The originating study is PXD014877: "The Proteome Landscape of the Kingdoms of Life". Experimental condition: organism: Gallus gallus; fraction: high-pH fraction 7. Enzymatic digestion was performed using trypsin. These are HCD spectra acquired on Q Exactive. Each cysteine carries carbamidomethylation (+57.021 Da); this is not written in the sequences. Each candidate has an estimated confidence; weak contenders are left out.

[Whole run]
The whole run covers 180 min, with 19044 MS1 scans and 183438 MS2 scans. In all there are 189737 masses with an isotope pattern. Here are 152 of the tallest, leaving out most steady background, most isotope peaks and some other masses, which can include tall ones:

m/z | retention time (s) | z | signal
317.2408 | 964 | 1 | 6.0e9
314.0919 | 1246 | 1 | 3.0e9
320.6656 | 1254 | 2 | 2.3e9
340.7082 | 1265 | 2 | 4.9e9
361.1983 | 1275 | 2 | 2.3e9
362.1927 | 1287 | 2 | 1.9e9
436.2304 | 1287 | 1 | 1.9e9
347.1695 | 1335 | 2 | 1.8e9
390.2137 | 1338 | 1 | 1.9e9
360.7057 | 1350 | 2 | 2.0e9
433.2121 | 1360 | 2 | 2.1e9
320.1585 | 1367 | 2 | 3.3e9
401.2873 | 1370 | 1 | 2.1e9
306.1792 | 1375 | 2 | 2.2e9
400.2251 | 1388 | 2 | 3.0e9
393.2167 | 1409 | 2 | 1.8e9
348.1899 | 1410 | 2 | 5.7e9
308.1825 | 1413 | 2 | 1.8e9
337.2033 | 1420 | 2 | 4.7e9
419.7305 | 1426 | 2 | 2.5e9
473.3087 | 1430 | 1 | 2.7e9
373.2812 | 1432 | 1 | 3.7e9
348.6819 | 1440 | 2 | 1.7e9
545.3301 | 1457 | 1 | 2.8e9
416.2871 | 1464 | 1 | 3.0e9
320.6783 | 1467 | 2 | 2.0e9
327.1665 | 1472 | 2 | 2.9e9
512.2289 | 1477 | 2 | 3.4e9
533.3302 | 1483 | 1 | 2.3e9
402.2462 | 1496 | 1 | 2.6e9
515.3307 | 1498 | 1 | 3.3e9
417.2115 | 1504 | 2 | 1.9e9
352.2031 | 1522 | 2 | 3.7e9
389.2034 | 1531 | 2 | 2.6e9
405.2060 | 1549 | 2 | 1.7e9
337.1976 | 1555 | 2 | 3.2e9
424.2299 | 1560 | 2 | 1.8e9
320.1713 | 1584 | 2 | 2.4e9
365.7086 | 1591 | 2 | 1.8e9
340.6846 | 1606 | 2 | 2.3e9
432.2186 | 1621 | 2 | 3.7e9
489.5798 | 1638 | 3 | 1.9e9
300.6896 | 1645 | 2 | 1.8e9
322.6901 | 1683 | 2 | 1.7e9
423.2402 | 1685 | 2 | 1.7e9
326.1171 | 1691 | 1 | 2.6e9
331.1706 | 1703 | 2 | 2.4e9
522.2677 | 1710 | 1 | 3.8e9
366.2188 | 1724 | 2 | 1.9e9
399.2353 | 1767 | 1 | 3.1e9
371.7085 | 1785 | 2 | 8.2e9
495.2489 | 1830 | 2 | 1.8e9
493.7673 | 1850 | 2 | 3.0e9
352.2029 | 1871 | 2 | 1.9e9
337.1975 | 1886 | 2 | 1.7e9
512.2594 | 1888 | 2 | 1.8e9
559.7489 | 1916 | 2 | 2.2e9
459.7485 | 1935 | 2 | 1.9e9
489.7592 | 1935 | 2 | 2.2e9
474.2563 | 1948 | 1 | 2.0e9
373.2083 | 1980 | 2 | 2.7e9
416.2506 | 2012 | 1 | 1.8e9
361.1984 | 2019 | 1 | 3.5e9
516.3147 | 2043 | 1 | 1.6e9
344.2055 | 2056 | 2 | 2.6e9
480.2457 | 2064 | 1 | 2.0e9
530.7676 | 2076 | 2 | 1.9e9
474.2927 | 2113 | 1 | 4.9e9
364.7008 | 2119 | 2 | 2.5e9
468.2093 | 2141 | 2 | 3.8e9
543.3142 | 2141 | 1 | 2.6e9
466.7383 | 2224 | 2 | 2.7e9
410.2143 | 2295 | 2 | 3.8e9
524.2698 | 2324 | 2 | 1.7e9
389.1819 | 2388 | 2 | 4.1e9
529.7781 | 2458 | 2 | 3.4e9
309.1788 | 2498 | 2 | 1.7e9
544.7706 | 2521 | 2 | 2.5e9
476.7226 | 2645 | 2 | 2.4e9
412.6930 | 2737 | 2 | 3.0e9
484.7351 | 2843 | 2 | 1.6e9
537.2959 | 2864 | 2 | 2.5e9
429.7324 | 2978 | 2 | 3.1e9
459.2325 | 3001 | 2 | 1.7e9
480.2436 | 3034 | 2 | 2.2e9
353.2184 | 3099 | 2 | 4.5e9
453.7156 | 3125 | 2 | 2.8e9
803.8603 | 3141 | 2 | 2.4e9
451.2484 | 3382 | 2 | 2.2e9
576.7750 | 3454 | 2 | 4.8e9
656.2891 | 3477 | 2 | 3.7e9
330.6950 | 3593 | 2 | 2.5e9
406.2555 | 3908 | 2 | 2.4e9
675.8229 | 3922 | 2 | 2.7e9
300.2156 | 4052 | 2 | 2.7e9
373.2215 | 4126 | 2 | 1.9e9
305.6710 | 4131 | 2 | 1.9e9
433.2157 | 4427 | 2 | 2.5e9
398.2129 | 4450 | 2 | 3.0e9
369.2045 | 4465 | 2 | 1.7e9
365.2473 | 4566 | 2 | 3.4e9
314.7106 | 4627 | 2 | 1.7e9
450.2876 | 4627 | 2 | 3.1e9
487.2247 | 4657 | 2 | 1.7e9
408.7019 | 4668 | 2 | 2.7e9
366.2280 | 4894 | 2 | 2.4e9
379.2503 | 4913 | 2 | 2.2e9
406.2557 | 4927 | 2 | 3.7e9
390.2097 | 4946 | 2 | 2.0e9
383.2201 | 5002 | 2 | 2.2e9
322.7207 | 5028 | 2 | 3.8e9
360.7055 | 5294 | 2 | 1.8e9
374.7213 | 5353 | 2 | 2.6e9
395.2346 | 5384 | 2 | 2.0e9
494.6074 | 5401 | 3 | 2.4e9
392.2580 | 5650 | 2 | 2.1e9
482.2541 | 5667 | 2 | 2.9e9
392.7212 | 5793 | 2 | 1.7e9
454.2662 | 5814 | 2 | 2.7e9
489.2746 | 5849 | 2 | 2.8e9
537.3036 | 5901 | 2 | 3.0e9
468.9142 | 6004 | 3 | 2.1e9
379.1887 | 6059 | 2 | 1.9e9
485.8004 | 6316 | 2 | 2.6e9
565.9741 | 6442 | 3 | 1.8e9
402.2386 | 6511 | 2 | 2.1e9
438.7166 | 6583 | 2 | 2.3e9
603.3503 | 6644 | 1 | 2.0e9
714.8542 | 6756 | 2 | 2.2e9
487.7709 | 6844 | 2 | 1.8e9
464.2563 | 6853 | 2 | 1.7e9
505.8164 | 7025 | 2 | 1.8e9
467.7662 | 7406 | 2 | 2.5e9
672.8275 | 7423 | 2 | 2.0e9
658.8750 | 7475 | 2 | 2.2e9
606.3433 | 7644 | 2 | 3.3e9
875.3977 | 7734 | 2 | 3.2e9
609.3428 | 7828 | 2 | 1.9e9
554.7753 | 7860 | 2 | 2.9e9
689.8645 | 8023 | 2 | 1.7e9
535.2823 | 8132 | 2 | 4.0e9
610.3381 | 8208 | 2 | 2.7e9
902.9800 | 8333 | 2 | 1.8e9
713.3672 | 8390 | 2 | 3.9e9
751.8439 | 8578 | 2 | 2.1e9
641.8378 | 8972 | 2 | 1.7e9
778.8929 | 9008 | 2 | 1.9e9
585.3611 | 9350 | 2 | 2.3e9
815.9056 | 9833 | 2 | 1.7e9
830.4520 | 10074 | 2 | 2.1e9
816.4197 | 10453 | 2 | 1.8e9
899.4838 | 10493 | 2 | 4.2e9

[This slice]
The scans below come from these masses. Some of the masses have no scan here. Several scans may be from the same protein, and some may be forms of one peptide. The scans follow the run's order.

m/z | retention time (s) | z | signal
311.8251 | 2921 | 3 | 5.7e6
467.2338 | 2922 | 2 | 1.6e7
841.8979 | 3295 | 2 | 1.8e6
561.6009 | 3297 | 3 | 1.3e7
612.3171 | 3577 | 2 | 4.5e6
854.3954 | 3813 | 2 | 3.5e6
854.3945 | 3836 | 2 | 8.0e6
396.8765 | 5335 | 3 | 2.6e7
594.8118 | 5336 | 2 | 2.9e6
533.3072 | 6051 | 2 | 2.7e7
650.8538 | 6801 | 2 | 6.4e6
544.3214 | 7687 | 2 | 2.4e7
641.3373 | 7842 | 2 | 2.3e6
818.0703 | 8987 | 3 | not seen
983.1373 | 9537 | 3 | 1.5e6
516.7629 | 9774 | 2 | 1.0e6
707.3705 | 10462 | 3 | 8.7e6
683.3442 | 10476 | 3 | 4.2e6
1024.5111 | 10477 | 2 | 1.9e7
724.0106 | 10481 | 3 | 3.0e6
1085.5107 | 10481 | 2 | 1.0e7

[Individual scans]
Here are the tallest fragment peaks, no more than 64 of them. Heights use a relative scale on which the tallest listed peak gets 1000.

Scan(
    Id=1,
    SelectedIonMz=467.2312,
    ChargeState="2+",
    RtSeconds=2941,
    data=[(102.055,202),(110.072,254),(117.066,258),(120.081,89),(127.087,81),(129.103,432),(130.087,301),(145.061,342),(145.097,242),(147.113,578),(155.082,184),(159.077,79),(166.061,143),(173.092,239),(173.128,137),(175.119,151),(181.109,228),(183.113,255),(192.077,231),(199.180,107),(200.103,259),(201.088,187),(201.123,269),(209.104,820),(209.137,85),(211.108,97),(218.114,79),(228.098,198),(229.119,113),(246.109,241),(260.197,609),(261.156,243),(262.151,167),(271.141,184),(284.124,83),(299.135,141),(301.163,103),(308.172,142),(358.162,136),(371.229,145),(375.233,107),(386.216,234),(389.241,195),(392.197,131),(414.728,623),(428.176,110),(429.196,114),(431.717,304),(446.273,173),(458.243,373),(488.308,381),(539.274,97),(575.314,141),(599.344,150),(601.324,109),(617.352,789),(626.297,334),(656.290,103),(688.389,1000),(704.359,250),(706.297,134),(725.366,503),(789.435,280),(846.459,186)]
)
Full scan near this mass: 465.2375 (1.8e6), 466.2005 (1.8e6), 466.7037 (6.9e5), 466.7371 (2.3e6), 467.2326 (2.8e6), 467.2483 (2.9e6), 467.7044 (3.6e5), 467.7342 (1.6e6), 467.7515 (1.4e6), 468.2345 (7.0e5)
Fragment annotation:
110.072 imm(H)
120.081 imm(F)
129.103 y1-H2O
130.087 y1-NH3
147.113 y1
181.109 a2
209.104 b2
261.156 y3
308.172 b3
392.197 y4
431.717 y8(2+)
626.297 y6
725.366 y7
Candidate sequences: {"AHVSFMGGK": "very likely, 90%"}
From: Extended synaptotagmin-1 (ESYT1, A0A8V1A0A0)

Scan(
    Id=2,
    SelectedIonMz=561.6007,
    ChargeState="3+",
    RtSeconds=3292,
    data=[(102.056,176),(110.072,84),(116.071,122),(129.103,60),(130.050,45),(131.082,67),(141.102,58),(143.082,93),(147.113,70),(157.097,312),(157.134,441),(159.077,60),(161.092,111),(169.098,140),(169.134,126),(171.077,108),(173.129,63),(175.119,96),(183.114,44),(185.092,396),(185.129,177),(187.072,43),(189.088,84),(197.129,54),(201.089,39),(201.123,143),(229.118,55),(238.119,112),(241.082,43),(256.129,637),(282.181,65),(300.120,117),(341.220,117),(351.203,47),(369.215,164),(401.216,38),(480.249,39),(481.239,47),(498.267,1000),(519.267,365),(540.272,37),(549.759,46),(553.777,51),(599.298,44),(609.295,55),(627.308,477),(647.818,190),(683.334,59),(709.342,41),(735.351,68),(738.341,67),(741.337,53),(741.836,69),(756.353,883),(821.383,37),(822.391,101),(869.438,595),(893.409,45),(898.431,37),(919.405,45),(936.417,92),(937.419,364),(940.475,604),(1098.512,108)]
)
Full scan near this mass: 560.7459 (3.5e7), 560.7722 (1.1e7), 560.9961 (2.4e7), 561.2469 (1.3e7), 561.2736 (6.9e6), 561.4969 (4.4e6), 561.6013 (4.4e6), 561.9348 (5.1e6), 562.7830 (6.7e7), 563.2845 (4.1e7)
Fragment annotation:
102.056 imm(E)
110.072 imm(H)
129.103 y1-H2O
147.113 y1
161.092 a2
171.077 b2-H2O
189.088 b2
300.120 b3-H2O
549.759 y9(2+)
599.298 y10(2+)
647.818 y11(2+)
683.334 y12(2+)
898.431 y7
1098.512 y9
Candidate sequences: {"STEAPVAEEHLDEQK": "very likely, 90%"}
From: Fanconi anemia group J protein homolog (BRIP1, Q3YK19)

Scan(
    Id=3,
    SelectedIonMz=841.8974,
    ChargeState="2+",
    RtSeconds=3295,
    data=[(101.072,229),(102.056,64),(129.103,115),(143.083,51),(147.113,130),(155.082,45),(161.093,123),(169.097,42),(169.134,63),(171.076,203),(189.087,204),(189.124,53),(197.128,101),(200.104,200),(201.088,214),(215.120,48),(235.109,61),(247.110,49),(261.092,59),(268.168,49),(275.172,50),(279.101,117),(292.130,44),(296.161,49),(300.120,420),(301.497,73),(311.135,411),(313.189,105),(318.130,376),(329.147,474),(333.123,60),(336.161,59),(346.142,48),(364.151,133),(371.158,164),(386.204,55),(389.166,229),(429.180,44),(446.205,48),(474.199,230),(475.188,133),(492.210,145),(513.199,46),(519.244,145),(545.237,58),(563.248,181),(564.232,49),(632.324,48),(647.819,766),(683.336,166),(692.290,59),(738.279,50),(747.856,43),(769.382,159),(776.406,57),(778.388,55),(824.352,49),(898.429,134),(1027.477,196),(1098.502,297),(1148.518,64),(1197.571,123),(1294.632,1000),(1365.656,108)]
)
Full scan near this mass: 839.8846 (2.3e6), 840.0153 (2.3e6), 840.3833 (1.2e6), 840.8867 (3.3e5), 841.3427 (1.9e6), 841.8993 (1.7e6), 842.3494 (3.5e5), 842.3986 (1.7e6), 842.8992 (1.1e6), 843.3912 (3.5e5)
Same neutral mass as scan 2, at another charge and at about the same time. Shared peaks include that scan's b2, y1, y7, y9, y11(2+) and y12(2+).
Fragment annotation:
101.072 imm(Q)
102.056 imm(E)
129.103 y1-H2O
147.113 y1
161.093 a2
169.097 internal AP
169.134 internal PV-CO
171.076 b2-H2O
189.087 b2
197.128 internal PV
201.088 internal EA
268.168 internal APV
275.172 y2
300.120 b3-H2O
318.130 b3
371.158 b4-H2O
386.204 y3-H2O
389.166 b4
519.244 y4
632.324 y5
647.819 y11(2+)
683.336 y12(2+)
747.856 y13(2+)
769.382 y6
898.429 y7
1027.477 y8
1098.502 y9
1197.571 y10
1294.632 y11
1365.656 y12
Candidate sequences: {"STEAPVAEEHLDEQK": "near certain, 99%"}
From: Fanconi anemia group J protein homolog (BRIP1, Q3YK19)

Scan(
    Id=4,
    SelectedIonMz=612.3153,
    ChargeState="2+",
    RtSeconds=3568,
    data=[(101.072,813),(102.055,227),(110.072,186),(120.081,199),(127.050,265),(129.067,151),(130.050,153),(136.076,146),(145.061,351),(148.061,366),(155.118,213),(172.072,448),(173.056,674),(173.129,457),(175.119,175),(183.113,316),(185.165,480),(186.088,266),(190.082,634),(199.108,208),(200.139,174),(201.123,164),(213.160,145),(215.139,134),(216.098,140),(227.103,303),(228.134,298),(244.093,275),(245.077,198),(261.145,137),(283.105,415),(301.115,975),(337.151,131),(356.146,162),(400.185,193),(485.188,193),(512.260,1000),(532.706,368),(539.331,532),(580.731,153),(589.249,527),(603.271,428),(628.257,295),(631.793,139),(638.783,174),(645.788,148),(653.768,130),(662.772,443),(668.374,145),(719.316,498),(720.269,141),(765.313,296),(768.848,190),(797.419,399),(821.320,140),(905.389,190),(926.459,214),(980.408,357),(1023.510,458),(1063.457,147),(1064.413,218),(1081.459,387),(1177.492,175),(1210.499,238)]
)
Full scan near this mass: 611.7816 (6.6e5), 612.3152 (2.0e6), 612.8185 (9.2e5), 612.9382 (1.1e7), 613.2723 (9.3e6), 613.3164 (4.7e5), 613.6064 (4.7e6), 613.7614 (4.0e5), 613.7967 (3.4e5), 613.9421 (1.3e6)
Fragment annotation:
102.055 imm(E)
173.129 a2
175.119 y1
183.113 b2-H2O
201.123 b2
356.146 internal PEE
485.188 internal PEEE
512.260 y9(2+)
539.331 y5
668.374 y6
797.419 y7
926.459 y8
1023.510 y9
Candidate sequences: {"TVPEEEPVAPR": "near certain, 99%"}
From: Spectrin beta chain (SPTB, A0A8V0ZJ21)

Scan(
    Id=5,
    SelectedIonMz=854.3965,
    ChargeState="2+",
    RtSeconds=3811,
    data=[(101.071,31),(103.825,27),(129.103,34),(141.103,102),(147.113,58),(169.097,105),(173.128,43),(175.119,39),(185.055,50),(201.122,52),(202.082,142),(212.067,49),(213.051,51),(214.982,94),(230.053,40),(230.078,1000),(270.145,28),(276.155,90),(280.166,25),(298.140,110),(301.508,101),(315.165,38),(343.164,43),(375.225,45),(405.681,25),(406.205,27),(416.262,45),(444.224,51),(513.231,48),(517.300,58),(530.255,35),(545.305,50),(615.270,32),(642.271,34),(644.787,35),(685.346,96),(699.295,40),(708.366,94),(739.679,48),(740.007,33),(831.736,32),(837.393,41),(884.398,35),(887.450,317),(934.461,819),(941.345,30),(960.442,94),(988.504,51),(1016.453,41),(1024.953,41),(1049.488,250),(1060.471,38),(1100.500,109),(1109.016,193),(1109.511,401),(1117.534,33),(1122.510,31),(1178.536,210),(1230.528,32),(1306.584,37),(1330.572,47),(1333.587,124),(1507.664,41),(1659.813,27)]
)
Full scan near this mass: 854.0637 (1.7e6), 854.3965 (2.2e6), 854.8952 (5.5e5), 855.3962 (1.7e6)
Fragment annotation:
101.071 imm(Q)
173.128 a2
175.119 y1
201.122 b2
270.145 b3-H2O
416.262 y3
513.231 b5-NH3
530.255 b5
545.305 y4
642.271 b6-NH3
644.787 y10-H2O(2+)
708.366 y5
934.461 y7
1049.488 y8
1178.536 y9
1306.584 y10
1507.664 y12
Candidate sequences: {"VTSNQEDPEYEQLR": "near certain, 99%"}
From: Spectrin beta chain (SPTB, A0A8V0ZJ21)

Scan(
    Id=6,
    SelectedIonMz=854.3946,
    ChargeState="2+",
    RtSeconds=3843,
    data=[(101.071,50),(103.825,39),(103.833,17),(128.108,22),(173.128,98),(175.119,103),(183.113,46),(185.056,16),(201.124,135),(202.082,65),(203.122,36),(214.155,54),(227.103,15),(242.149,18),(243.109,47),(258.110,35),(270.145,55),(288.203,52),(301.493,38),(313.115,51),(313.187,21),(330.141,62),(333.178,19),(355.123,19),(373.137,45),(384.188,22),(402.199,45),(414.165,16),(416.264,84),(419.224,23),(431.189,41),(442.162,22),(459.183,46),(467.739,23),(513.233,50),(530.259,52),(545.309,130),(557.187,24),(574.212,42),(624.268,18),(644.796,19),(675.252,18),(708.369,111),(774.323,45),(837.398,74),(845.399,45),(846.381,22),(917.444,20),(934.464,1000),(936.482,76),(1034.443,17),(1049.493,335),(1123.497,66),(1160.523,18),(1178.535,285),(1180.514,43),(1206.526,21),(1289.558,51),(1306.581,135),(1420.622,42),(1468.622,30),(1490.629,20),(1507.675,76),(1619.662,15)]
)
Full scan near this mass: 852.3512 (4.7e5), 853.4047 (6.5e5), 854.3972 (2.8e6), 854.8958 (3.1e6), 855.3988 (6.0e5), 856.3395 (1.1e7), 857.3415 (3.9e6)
Same precursor as scan 5. The peaks in common include that scan's y3, y4, y5, y7, y8, y9, y10 and y12.
Fragment annotation:
101.071 imm(Q)
173.128 a2
175.119 y1
183.113 b2-H2O
201.124 b2
202.082 internal SN
214.155 internal QL-CO
227.103 internal PE
242.149 internal QL
243.109 internal NQ
258.110 internal QE
270.145 b3-H2O
288.203 y2
330.141 internal SNQ
355.123 internal QED-H2O
373.137 internal QED
384.188 b4-H2O
402.199 b4
416.264 y3
431.189 internal TSNQ
459.183 internal SNQE
467.739 y7(2+)
513.233 b5-NH3
530.259 b5
545.309 y4
644.796 y10-H2O(2+)
708.369 y5
774.323 b7
845.399 p-H2O(2+)
917.444 y7-NH3
934.464 y7
1049.493 y8
1160.523 y9-H2O
1178.535 y9
1289.558 y10-NH3
1306.581 y10
1420.622 y11
1490.629 y12-NH3
1507.675 y12
Candidate sequences: {"VTSNQEDPEYEQLR": "near certain, 99%"}
From: Spectrin beta chain (SPTB, A0A8V0ZJ21)

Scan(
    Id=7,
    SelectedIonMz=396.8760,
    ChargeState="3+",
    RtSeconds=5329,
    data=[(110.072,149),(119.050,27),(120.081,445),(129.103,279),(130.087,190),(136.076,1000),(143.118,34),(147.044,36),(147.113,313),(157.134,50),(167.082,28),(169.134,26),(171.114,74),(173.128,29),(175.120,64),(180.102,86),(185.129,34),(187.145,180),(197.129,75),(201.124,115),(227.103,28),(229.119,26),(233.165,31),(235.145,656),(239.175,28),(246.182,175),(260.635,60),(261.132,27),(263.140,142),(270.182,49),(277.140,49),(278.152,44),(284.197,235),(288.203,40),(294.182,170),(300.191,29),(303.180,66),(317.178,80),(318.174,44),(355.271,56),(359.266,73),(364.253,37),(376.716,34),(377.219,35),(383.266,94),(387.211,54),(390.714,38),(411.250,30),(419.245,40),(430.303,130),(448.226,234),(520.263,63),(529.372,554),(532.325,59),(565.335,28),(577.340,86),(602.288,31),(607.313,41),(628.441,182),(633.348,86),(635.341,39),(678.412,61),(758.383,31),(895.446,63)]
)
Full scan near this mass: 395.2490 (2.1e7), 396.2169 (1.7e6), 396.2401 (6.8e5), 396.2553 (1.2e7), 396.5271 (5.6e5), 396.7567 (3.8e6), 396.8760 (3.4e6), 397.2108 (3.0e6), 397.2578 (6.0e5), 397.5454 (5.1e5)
Fragment annotation:
110.072 imm(H)
120.081 imm(F)
129.103 y1-H2O
130.087 y1-NH3
147.113 y1
260.635 b4(2+)
277.140 b2-NH3
294.182 y2
317.178 b5(2+)
390.714 b6(2+)
448.226 b7(2+)
520.263 b4
602.288 internal PELFD
633.348 b5
895.446 b7
Candidate sequences: {"HRPELFDFK": "near certain, 98%"}
From: Spectrin beta chain (SPTB, A0A8V0ZJ21)

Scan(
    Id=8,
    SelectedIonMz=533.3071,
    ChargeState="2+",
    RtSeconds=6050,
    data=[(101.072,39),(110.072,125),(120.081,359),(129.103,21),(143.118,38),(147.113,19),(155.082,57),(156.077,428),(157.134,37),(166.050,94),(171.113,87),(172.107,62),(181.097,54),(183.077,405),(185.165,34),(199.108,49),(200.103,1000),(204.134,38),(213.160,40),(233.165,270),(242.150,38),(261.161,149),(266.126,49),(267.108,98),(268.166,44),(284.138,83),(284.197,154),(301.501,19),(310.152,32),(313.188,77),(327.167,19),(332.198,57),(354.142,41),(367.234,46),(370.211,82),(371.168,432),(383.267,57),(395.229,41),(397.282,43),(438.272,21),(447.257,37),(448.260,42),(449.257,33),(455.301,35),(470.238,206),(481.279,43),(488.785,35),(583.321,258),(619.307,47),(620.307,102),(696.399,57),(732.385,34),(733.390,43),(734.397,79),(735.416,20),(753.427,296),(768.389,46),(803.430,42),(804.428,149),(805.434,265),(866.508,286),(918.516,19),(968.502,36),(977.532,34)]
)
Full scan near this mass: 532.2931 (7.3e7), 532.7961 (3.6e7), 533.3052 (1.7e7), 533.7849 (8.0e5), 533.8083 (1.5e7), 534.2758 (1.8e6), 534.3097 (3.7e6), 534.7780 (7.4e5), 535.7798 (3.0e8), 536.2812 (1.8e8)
Fragment annotation:
101.072 imm(Q)
110.072 imm(H)
143.118 internal LG-CO
156.077 y1
171.113 internal LG
172.107 a2
183.077 b2-NH3
185.165 internal LV-CO
200.103 b2
213.160 internal LV
242.150 internal QL
266.126 y2-H2O
267.108 y2-NH3
284.138 y2
284.197 internal LGI
313.188 b3
354.142 y3-NH3
370.211 b4
371.168 y3
383.267 internal GILV
397.282 internal LGIL
470.238 y4
488.785 y9-H2O(2+)
583.321 y5
696.399 y6
735.416 y7-H2O
753.427 y7
866.508 y8
Candidate sequences: {"AQLGILVSQH": "near certain, 99%"}
From: Extended synaptotagmin-1 (ESYT1, A0A8V1A0A0)

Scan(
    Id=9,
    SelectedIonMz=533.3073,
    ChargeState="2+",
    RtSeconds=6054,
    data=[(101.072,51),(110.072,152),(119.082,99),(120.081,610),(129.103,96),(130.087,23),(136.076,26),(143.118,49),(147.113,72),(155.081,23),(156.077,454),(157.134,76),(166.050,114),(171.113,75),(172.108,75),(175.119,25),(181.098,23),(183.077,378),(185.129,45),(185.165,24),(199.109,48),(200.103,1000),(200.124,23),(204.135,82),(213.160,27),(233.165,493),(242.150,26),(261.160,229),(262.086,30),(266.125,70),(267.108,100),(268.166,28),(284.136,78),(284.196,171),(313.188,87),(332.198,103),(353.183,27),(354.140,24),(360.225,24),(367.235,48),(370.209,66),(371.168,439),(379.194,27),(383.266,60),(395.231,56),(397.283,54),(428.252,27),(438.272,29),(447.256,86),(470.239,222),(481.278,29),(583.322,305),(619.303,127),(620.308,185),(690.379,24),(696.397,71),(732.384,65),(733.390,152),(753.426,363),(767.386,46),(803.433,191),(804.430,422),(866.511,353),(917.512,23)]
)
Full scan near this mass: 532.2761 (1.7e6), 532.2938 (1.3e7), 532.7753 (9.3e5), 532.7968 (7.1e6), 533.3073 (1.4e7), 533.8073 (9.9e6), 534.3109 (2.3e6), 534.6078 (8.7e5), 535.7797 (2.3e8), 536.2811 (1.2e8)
The same precursor as scan 8 and at about the same time. Recurring here: scan 8's b4, y1, y2, y3, y4, y5, y7 and y8.
Fragment annotation:
101.072 imm(Q)
110.072 imm(H)
143.118 internal LG-CO
156.077 y1
171.113 internal LG
172.108 a2
183.077 b2-NH3
185.165 internal LV-CO
200.103 b2
213.160 internal LV
242.150 internal QL
266.125 y2-H2O
267.108 y2-NH3
284.136 y2
284.196 internal LGI
313.188 b3
353.183 b4-NH3
354.140 y3-NH3
370.209 b4
371.168 y3
383.266 internal GILV
397.283 internal LGIL
428.252 internal LVSQ
470.239 y4
583.322 y5
753.426 y7
866.511 y8
Candidate sequences: {"AQLGILVSQH": "near certain, 99%"}
From: Extended synaptotagmin-1 (ESYT1, A0A8V1A0A0)

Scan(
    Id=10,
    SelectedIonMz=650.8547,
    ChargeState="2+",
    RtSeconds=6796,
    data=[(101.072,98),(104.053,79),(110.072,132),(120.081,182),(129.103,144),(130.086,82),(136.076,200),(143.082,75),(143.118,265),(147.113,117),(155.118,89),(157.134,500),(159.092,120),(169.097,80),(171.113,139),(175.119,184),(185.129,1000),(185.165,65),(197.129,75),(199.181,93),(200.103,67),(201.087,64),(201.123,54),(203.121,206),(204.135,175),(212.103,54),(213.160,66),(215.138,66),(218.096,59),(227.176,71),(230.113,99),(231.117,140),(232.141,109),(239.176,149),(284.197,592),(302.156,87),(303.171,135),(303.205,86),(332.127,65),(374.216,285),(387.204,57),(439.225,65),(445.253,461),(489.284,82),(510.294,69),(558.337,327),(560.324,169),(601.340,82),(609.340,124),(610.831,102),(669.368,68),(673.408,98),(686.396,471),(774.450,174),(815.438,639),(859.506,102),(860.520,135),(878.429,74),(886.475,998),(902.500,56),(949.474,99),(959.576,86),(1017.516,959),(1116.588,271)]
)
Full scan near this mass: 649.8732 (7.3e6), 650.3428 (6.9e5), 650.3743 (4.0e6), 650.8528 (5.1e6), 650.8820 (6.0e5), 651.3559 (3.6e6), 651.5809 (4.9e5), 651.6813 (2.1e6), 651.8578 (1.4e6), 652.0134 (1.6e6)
Fragment annotation:
101.072 imm(Q)
104.053 imm(M)
143.082 internal AA
157.134 a2
175.119 y1
185.129 b2
185.165 internal LV-CO
200.103 internal AAG
201.087 internal AE
203.121 internal VM-CO
213.160 internal LV
231.117 internal VM
232.141 y2
284.197 b3
302.156 internal VMA
332.127 internal MAE
374.216 y4
445.253 y5
558.337 y6
669.368 y7-NH3
686.396 y7
815.438 y8
886.475 y9
1017.516 y10
1116.588 y11
Candidate sequences: {"ALVMAEQLAAAGR": "near certain, 99%"}
From: Spectrin beta chain (SPTB, A0A8V0ZJ21)

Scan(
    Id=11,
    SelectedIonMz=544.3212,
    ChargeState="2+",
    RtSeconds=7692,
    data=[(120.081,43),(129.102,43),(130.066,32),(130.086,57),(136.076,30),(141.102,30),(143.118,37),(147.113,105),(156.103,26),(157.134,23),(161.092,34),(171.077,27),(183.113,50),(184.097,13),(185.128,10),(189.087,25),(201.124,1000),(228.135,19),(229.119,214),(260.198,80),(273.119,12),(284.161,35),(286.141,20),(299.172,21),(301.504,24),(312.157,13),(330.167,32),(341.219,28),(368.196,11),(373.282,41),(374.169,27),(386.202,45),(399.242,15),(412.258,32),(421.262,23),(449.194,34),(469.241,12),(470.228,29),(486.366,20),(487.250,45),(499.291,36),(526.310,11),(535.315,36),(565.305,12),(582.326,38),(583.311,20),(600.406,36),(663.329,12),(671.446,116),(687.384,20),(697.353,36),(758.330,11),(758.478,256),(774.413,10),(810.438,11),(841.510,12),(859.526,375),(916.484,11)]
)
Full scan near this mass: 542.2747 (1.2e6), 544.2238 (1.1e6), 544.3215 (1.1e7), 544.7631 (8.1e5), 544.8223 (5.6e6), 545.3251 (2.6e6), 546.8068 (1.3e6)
Fragment annotation:
129.102 y1-H2O
130.086 y1-NH3
147.113 y1
161.092 internal TS-CO
171.077 internal TS-H2O
189.087 internal TS
201.124 a2
228.135 internal NL
229.119 b2
260.198 y2
273.119 internal SAN
299.172 internal ANL
312.157 b3-H2O
330.167 b3
341.219 internal NLL
373.282 y3
374.169 internal TSAN
386.202 internal SANL
412.258 internal ANLL
421.262 y8-H2O(2+)
470.228 b5-H2O
486.366 y4
535.315 p-H2O(2+)
600.406 y5
671.446 y6
697.353 b7-H2O
758.478 y7
810.438 b8-H2O
841.510 y8-H2O
859.526 y8
Candidate sequences: {"DLTSANLLLK": "likely, 65%", "DLTSANILLK": "long shot, 30%"}
Mass alone cannot separate the I and L versions.
From: Spectrin beta chain (SPTB, A0A8V0ZJ21)

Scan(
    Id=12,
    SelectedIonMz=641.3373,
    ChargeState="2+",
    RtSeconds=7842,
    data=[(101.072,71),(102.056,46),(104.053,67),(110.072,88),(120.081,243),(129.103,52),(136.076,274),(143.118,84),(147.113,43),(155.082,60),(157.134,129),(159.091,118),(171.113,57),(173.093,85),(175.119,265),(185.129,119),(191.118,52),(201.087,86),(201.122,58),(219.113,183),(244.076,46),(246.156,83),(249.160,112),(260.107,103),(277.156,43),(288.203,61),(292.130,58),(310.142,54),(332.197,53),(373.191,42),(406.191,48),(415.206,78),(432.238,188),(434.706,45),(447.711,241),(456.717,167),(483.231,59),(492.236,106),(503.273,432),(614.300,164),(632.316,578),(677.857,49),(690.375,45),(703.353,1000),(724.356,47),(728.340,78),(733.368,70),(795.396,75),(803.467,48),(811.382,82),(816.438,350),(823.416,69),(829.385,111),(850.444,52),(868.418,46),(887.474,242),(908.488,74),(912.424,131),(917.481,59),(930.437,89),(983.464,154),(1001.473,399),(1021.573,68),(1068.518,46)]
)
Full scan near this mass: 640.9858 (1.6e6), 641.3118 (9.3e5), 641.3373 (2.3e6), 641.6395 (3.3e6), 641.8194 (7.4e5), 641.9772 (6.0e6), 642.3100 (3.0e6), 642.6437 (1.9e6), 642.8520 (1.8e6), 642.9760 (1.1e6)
Fragment annotation:
101.072 imm(Q)
104.053 imm(M)
136.076 imm(Y)
175.119 y1
260.107 b2
288.203 y2
373.191 b3
724.356 y6
795.396 y7
908.488 y8
1021.573 y9
Candidate sequences: {"MQLLAASYDLR via the M+1 peak": "likely, 75%", "something else": "long shot, 25%"}
From: Spectrin beta chain (SPTB, A0A8V0ZJ21), if the peptide is right

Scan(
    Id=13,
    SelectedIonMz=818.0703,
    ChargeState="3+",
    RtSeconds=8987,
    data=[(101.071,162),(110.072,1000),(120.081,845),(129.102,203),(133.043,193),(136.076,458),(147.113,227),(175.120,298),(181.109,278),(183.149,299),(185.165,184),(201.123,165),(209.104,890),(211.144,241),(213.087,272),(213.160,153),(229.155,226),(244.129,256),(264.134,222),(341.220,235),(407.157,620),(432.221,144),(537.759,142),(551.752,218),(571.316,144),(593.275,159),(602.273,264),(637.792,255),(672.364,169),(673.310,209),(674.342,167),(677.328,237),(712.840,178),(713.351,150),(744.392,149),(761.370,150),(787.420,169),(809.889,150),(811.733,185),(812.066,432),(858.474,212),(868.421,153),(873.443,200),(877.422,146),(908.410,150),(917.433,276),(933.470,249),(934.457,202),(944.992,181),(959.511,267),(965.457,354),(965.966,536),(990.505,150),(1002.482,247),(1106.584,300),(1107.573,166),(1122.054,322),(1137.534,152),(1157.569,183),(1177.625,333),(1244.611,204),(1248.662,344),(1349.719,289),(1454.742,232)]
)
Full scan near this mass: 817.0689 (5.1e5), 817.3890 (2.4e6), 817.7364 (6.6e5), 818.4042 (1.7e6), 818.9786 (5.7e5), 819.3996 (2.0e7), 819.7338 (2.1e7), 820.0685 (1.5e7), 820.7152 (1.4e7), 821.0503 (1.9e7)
Fragment annotation:
110.072 imm(H)
120.081 imm(F)
175.120 y1
181.109 a2
209.104 b2
244.129 internal TAA
432.221 y4
551.752 b11(2+)
593.275 b12-H2O(2+)
602.273 b12(2+)
637.792 b13(2+)
673.310 b14(2+)
674.342 y6
811.733 p-H2O(3+)
812.066 p-NH3(3+)
858.474 y8
908.410 b9
959.511 y9
1106.584 y10
1122.054 y22(2+)
1157.569 y23(2+)
1177.625 y11
1248.662 y12
1349.719 y13
Candidate sequences: {"HAAALEDAEGHTAAFTALLEAGER via the M+1 peak": "near certain, 99%"}
From: Spectrin beta chain (SPTB, A0A8V0ZJ21)

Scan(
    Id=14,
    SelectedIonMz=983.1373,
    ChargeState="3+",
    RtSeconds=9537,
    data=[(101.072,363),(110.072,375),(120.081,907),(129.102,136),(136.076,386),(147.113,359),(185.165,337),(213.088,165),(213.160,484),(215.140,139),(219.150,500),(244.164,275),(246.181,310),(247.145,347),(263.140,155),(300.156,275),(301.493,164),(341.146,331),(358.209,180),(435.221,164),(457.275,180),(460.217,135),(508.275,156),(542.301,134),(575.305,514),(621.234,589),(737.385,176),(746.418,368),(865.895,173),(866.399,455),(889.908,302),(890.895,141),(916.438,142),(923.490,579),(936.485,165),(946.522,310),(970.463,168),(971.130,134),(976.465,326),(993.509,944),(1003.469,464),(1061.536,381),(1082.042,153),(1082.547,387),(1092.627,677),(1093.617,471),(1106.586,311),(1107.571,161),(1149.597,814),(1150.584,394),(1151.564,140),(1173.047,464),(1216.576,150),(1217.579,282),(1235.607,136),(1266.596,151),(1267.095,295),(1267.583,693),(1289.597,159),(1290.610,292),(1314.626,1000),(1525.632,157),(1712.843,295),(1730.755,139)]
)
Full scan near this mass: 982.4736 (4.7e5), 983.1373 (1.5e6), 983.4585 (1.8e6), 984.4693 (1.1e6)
Fragment annotation:
101.072 imm(Q)
120.081 imm(F)
129.102 y1-H2O
136.076 imm(Y)
147.113 y1
263.140 y4-NH3(2+)
341.146 internal QPD
542.301 y4
916.438 y8
1003.469 y9
1061.536 b9
1217.579 y11
1314.626 y12
Candidate sequences: {"VALQQTYAWTNDNQPDVSDTSAFFTK": "very likely, 90%"}
From: Fanconi anemia group J protein homolog (BRIP1, Q3YK19)

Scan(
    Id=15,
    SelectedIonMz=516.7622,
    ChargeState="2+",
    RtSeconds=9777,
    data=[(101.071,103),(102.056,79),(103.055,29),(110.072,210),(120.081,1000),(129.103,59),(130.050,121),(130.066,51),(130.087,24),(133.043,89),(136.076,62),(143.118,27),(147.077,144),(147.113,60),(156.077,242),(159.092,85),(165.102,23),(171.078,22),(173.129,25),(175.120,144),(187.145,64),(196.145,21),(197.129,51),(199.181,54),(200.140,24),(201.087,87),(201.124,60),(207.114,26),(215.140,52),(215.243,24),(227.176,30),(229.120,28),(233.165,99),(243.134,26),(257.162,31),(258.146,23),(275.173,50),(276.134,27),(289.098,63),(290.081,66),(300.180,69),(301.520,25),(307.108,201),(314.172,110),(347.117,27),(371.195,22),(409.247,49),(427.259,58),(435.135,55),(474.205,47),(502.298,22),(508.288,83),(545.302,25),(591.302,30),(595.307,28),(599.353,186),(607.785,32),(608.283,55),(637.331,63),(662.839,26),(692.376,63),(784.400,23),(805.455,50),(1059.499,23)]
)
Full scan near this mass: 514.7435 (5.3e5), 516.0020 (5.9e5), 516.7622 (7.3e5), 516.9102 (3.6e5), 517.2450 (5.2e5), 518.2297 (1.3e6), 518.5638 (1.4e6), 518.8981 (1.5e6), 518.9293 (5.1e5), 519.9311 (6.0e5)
Fragment annotation:
101.071 imm(Q)
102.056 a1
130.050 y1-NH3
133.043 imm(C(cam))
147.077 y1
159.092 imm(W)
201.087 b2
289.098 y2-H2O
290.081 y2-NH3
307.108 y2
314.172 b3
409.247 b4-H2O
427.259 b4
Candidate sequences: {"EALLLWCQ": "very likely, 95%"}
From: Spectrin beta chain (SPTB, A0A8V0ZJ21)

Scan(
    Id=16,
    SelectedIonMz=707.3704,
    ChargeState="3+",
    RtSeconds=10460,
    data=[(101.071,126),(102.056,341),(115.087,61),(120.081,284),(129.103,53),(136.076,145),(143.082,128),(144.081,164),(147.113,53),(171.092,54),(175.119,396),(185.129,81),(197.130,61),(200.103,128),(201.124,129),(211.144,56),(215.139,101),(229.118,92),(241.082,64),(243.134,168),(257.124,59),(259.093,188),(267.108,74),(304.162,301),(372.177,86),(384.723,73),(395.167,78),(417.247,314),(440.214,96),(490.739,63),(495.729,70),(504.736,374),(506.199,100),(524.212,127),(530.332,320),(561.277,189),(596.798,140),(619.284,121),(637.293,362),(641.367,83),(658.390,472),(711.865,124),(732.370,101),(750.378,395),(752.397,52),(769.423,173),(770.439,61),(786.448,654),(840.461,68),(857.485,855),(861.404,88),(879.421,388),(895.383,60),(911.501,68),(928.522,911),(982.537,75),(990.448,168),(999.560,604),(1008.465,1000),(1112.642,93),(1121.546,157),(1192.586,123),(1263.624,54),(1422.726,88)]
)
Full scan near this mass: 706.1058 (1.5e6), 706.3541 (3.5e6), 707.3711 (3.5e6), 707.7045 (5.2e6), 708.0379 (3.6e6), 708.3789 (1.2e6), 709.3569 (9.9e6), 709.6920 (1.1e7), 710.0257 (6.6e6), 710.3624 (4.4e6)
Fragment annotation:
101.071 imm(Q)
102.056 a1
115.087 internal AA-CO
143.082 internal AA
175.119 y1
185.129 internal LA
200.103 internal AQ
215.139 internal EL-CO
241.082 internal EE-H2O
243.134 internal EL
257.124 internal QQ
259.093 internal EE
267.108 b2
304.162 y2
372.177 internal LEE
384.723 y6-H2O(2+)
395.167 b3
417.247 y3
440.214 b7(2+)
495.729 b8-H2O(2+)
504.736 b8(2+)
506.199 b4-H2O
524.212 b4
530.332 y4
561.277 b9(2+)
596.798 b10(2+)
619.284 b5-H2O
637.293 b5
641.367 y5-NH3
658.390 y5
732.370 b6-H2O
750.378 b6
769.423 y6-NH3
786.448 y6
840.461 y7-NH3
857.485 y7
861.404 b7-H2O
879.421 b7
911.501 y8-NH3
928.522 y8
982.537 y9-NH3
990.448 b8-H2O
999.560 y9
1008.465 b8
1112.642 y10
1121.546 b9
1192.586 b10
1263.624 b11
Candidate sequences: {"EHQELLEELAAAQQLLER": "near certain, 98%"}
From: Spectrin beta chain (SPTB, A0A8V0ZJ21)

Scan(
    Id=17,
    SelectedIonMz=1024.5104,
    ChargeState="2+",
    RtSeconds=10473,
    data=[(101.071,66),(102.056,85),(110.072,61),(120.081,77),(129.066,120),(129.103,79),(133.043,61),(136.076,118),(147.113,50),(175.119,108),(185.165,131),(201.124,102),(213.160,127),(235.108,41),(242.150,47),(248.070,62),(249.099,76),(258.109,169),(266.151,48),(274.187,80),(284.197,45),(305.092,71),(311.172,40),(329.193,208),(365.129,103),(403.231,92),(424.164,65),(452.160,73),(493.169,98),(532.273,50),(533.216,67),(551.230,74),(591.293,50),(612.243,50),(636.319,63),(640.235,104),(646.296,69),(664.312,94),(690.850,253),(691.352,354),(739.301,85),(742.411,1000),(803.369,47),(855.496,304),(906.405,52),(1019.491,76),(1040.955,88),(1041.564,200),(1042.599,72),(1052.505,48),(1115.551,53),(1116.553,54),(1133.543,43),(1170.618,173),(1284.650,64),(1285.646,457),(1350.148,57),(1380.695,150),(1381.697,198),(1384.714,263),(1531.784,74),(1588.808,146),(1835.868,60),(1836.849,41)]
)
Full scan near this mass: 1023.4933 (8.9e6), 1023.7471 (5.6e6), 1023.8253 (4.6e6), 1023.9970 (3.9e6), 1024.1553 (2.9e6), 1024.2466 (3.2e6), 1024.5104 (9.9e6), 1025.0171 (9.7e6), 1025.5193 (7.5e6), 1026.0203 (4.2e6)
Fragment annotation:
102.056 imm(E)
120.081 imm(F)
133.043 imm(C(cam))
175.119 y1
185.165 a2
201.124 internal LS
213.160 b2
248.070 internal SC
274.187 y2
305.092 internal SCG
365.129 internal CGF
403.231 y3
452.160 internal SCGF
532.273 y4
636.319 a6
664.312 b6
742.411 y6
855.496 y7
1170.618 y9
1285.646 y10
1384.714 y11
1531.784 y12
1588.808 y13
1835.868 y15
Candidate sequences: {"VLSCGFVDEWLPLEEVR": "near certain, 99%"}
From: Extended synaptotagmin-1 (ESYT1, A0A8V1A0A0)

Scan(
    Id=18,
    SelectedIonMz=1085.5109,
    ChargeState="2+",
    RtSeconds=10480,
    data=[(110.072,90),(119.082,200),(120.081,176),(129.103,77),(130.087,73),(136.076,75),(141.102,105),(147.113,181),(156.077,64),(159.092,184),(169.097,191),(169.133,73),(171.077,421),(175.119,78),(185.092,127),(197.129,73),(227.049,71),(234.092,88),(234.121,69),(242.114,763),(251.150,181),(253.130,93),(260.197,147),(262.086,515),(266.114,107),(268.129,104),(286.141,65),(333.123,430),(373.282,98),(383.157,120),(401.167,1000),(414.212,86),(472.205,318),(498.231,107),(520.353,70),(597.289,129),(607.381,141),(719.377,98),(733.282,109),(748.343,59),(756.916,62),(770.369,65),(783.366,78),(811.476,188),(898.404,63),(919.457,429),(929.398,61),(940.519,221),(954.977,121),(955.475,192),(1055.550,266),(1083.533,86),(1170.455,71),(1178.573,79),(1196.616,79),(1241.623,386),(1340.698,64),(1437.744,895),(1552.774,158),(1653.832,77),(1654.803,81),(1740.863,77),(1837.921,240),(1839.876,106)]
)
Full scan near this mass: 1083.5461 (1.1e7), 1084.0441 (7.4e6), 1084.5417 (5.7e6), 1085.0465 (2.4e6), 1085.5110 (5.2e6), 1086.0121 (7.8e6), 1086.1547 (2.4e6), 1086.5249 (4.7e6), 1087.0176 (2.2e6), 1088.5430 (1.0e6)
Fragment annotation:
120.081 imm(F)
129.103 y1-H2O
130.087 y1-NH3
141.102 internal AP-CO
147.113 y1
159.092 imm(W)
169.097 internal AP
169.133 internal PV-CO
185.092 internal PS
197.129 internal PV
234.092 a2
260.197 y2
262.086 b2
268.129 internal PST-H2O
286.141 internal PST
333.123 b3
373.282 y3
401.167 internal PSTD
520.353 y4
597.289 internal PSTDPV
607.381 y5
719.377 y12(2+)
733.282 b7
811.476 y7
919.457 y16(2+)
929.398 b9
940.519 y8
954.977 y17(2+)
955.475 y17(2+)+i
1055.550 y9
1241.623 y10
1340.698 y11
1437.744 y12
1552.774 y13
1653.832 y14
1740.863 y15
1837.921 y16
Candidate sequences: {"TCAPSTDPVWDEGFSFLIK": "near certain, 99%"}
From: Extended synaptotagmin-1 (ESYT1, A0A8V1A0A0)

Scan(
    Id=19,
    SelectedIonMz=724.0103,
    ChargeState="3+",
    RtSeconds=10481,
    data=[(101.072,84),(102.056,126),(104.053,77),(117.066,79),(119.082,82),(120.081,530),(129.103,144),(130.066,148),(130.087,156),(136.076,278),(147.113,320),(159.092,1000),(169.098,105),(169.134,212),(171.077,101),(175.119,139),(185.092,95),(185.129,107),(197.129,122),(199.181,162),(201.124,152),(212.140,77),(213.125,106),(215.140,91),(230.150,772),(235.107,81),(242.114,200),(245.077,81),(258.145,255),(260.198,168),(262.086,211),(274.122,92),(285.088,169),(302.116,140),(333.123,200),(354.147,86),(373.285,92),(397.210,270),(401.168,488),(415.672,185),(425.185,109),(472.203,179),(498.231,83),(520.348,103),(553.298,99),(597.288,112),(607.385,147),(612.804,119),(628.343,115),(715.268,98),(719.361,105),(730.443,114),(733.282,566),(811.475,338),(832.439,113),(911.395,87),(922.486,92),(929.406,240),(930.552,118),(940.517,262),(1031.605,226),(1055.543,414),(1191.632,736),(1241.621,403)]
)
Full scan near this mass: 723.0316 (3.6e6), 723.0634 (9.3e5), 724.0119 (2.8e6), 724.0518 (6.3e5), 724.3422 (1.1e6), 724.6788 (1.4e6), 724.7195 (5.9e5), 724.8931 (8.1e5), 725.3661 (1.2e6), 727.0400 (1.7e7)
The same neutral mass as scan 18, in a different charge state and at about the same time. The peaks in common include scan 18's y2, y3, y4, y5, y7, y8, y9 and y10.
Fragment annotation:
102.056 imm(E)
120.081 imm(F)
129.103 y1-H2O
130.087 y1-NH3
147.113 y1
159.092 imm(W)
169.098 internal AP
169.134 internal PV-CO
185.092 internal PS
197.129 internal PV
235.107 internal FS
245.077 internal DE
260.198 y2
262.086 b2
302.116 internal WD
333.123 b3
373.285 y3
401.168 internal PSTD
520.348 y4
597.288 internal PSTDPV
607.385 y5
612.804 y10-NH3(2+)
715.268 b7-H2O
733.282 b7
811.475 y7
911.395 b9-H2O
929.406 b9
940.517 y8
1055.543 y9
1241.621 y10
Candidate sequences: {"TCAPSTDPVWDEGFSFLIK": "near certain, 99%"}
From: Extended synaptotagmin-1 (ESYT1, A0A8V1A0A0)

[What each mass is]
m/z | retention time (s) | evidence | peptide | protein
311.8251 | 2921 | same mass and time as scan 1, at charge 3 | AHVSFMGGK | ESYT1
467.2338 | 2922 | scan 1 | AHVSFMGGK | ESYT1
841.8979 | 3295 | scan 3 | STEAPVAEEHLDEQK | BRIP1
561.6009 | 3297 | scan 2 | STEAPVAEEHLDEQK | BRIP1
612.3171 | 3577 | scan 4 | TVPEEEPVAPR | SPTB
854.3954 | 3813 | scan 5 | VTSNQEDPEYEQLR | SPTB
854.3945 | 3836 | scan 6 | VTSNQEDPEYEQLR | SPTB
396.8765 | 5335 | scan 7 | HRPELFDFK | SPTB
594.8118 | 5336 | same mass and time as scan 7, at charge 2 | HRPELFDFK | SPTB
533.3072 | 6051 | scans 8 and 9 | AQLGILVSQH | ESYT1
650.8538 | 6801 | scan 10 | ALVMAEQLAAAGR | SPTB
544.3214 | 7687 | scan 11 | DLTSANLLLK (I or L uncertain) | SPTB
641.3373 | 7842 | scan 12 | MQLLAASYDLR via the M+1 peak (uncertain) | SPTB, if the peptide is right
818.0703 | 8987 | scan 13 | HAAALEDAEGHTAAFTALLEAGER via the M+1 peak | SPTB
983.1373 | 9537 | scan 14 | VALQQTYAWTNDNQPDVSDTSAFFTK | BRIP1
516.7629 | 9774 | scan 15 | EALLLWCQ | SPTB
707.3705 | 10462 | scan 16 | EHQELLEELAAAQQLLER | SPTB
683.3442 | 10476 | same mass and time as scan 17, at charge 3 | VLSCGFVDEWLPLEEVR | ESYT1
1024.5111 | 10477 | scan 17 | VLSCGFVDEWLPLEEVR | ESYT1
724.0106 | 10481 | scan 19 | TCAPSTDPVWDEGFSFLIK | ESYT1
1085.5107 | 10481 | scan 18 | TCAPSTDPVWDEGFSFLIK | ESYT1

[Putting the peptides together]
- Scans 1, 8, 9, 17, 18 and 19: 4 peptides of Extended synaptotagmin-1 (ESYT1, A0A8V1A0A0). These scans cover residues 967-983, 1062-1080, 1133-1142 and 1287-1295 of its 1327 residues.
- Scans 2, 3 and 14: 2 peptides of Fanconi anemia group J protein homolog (BRIP1, Q3YK19). These scans cover residues 559-584 and 1083-1097 of its 1252 residues.
- Scans 4, 5, 6, 7, 10, 11, 13, 15 and 16: 8 peptides of Spectrin beta chain (SPTB, A0A8V0ZJ21). These scans cover residues 173-180, 211-219, 692-704, 779-796, 1099-1136, 1406-1415 and 2127-2137 of its 2295 residues. Scan 12 may belong here too.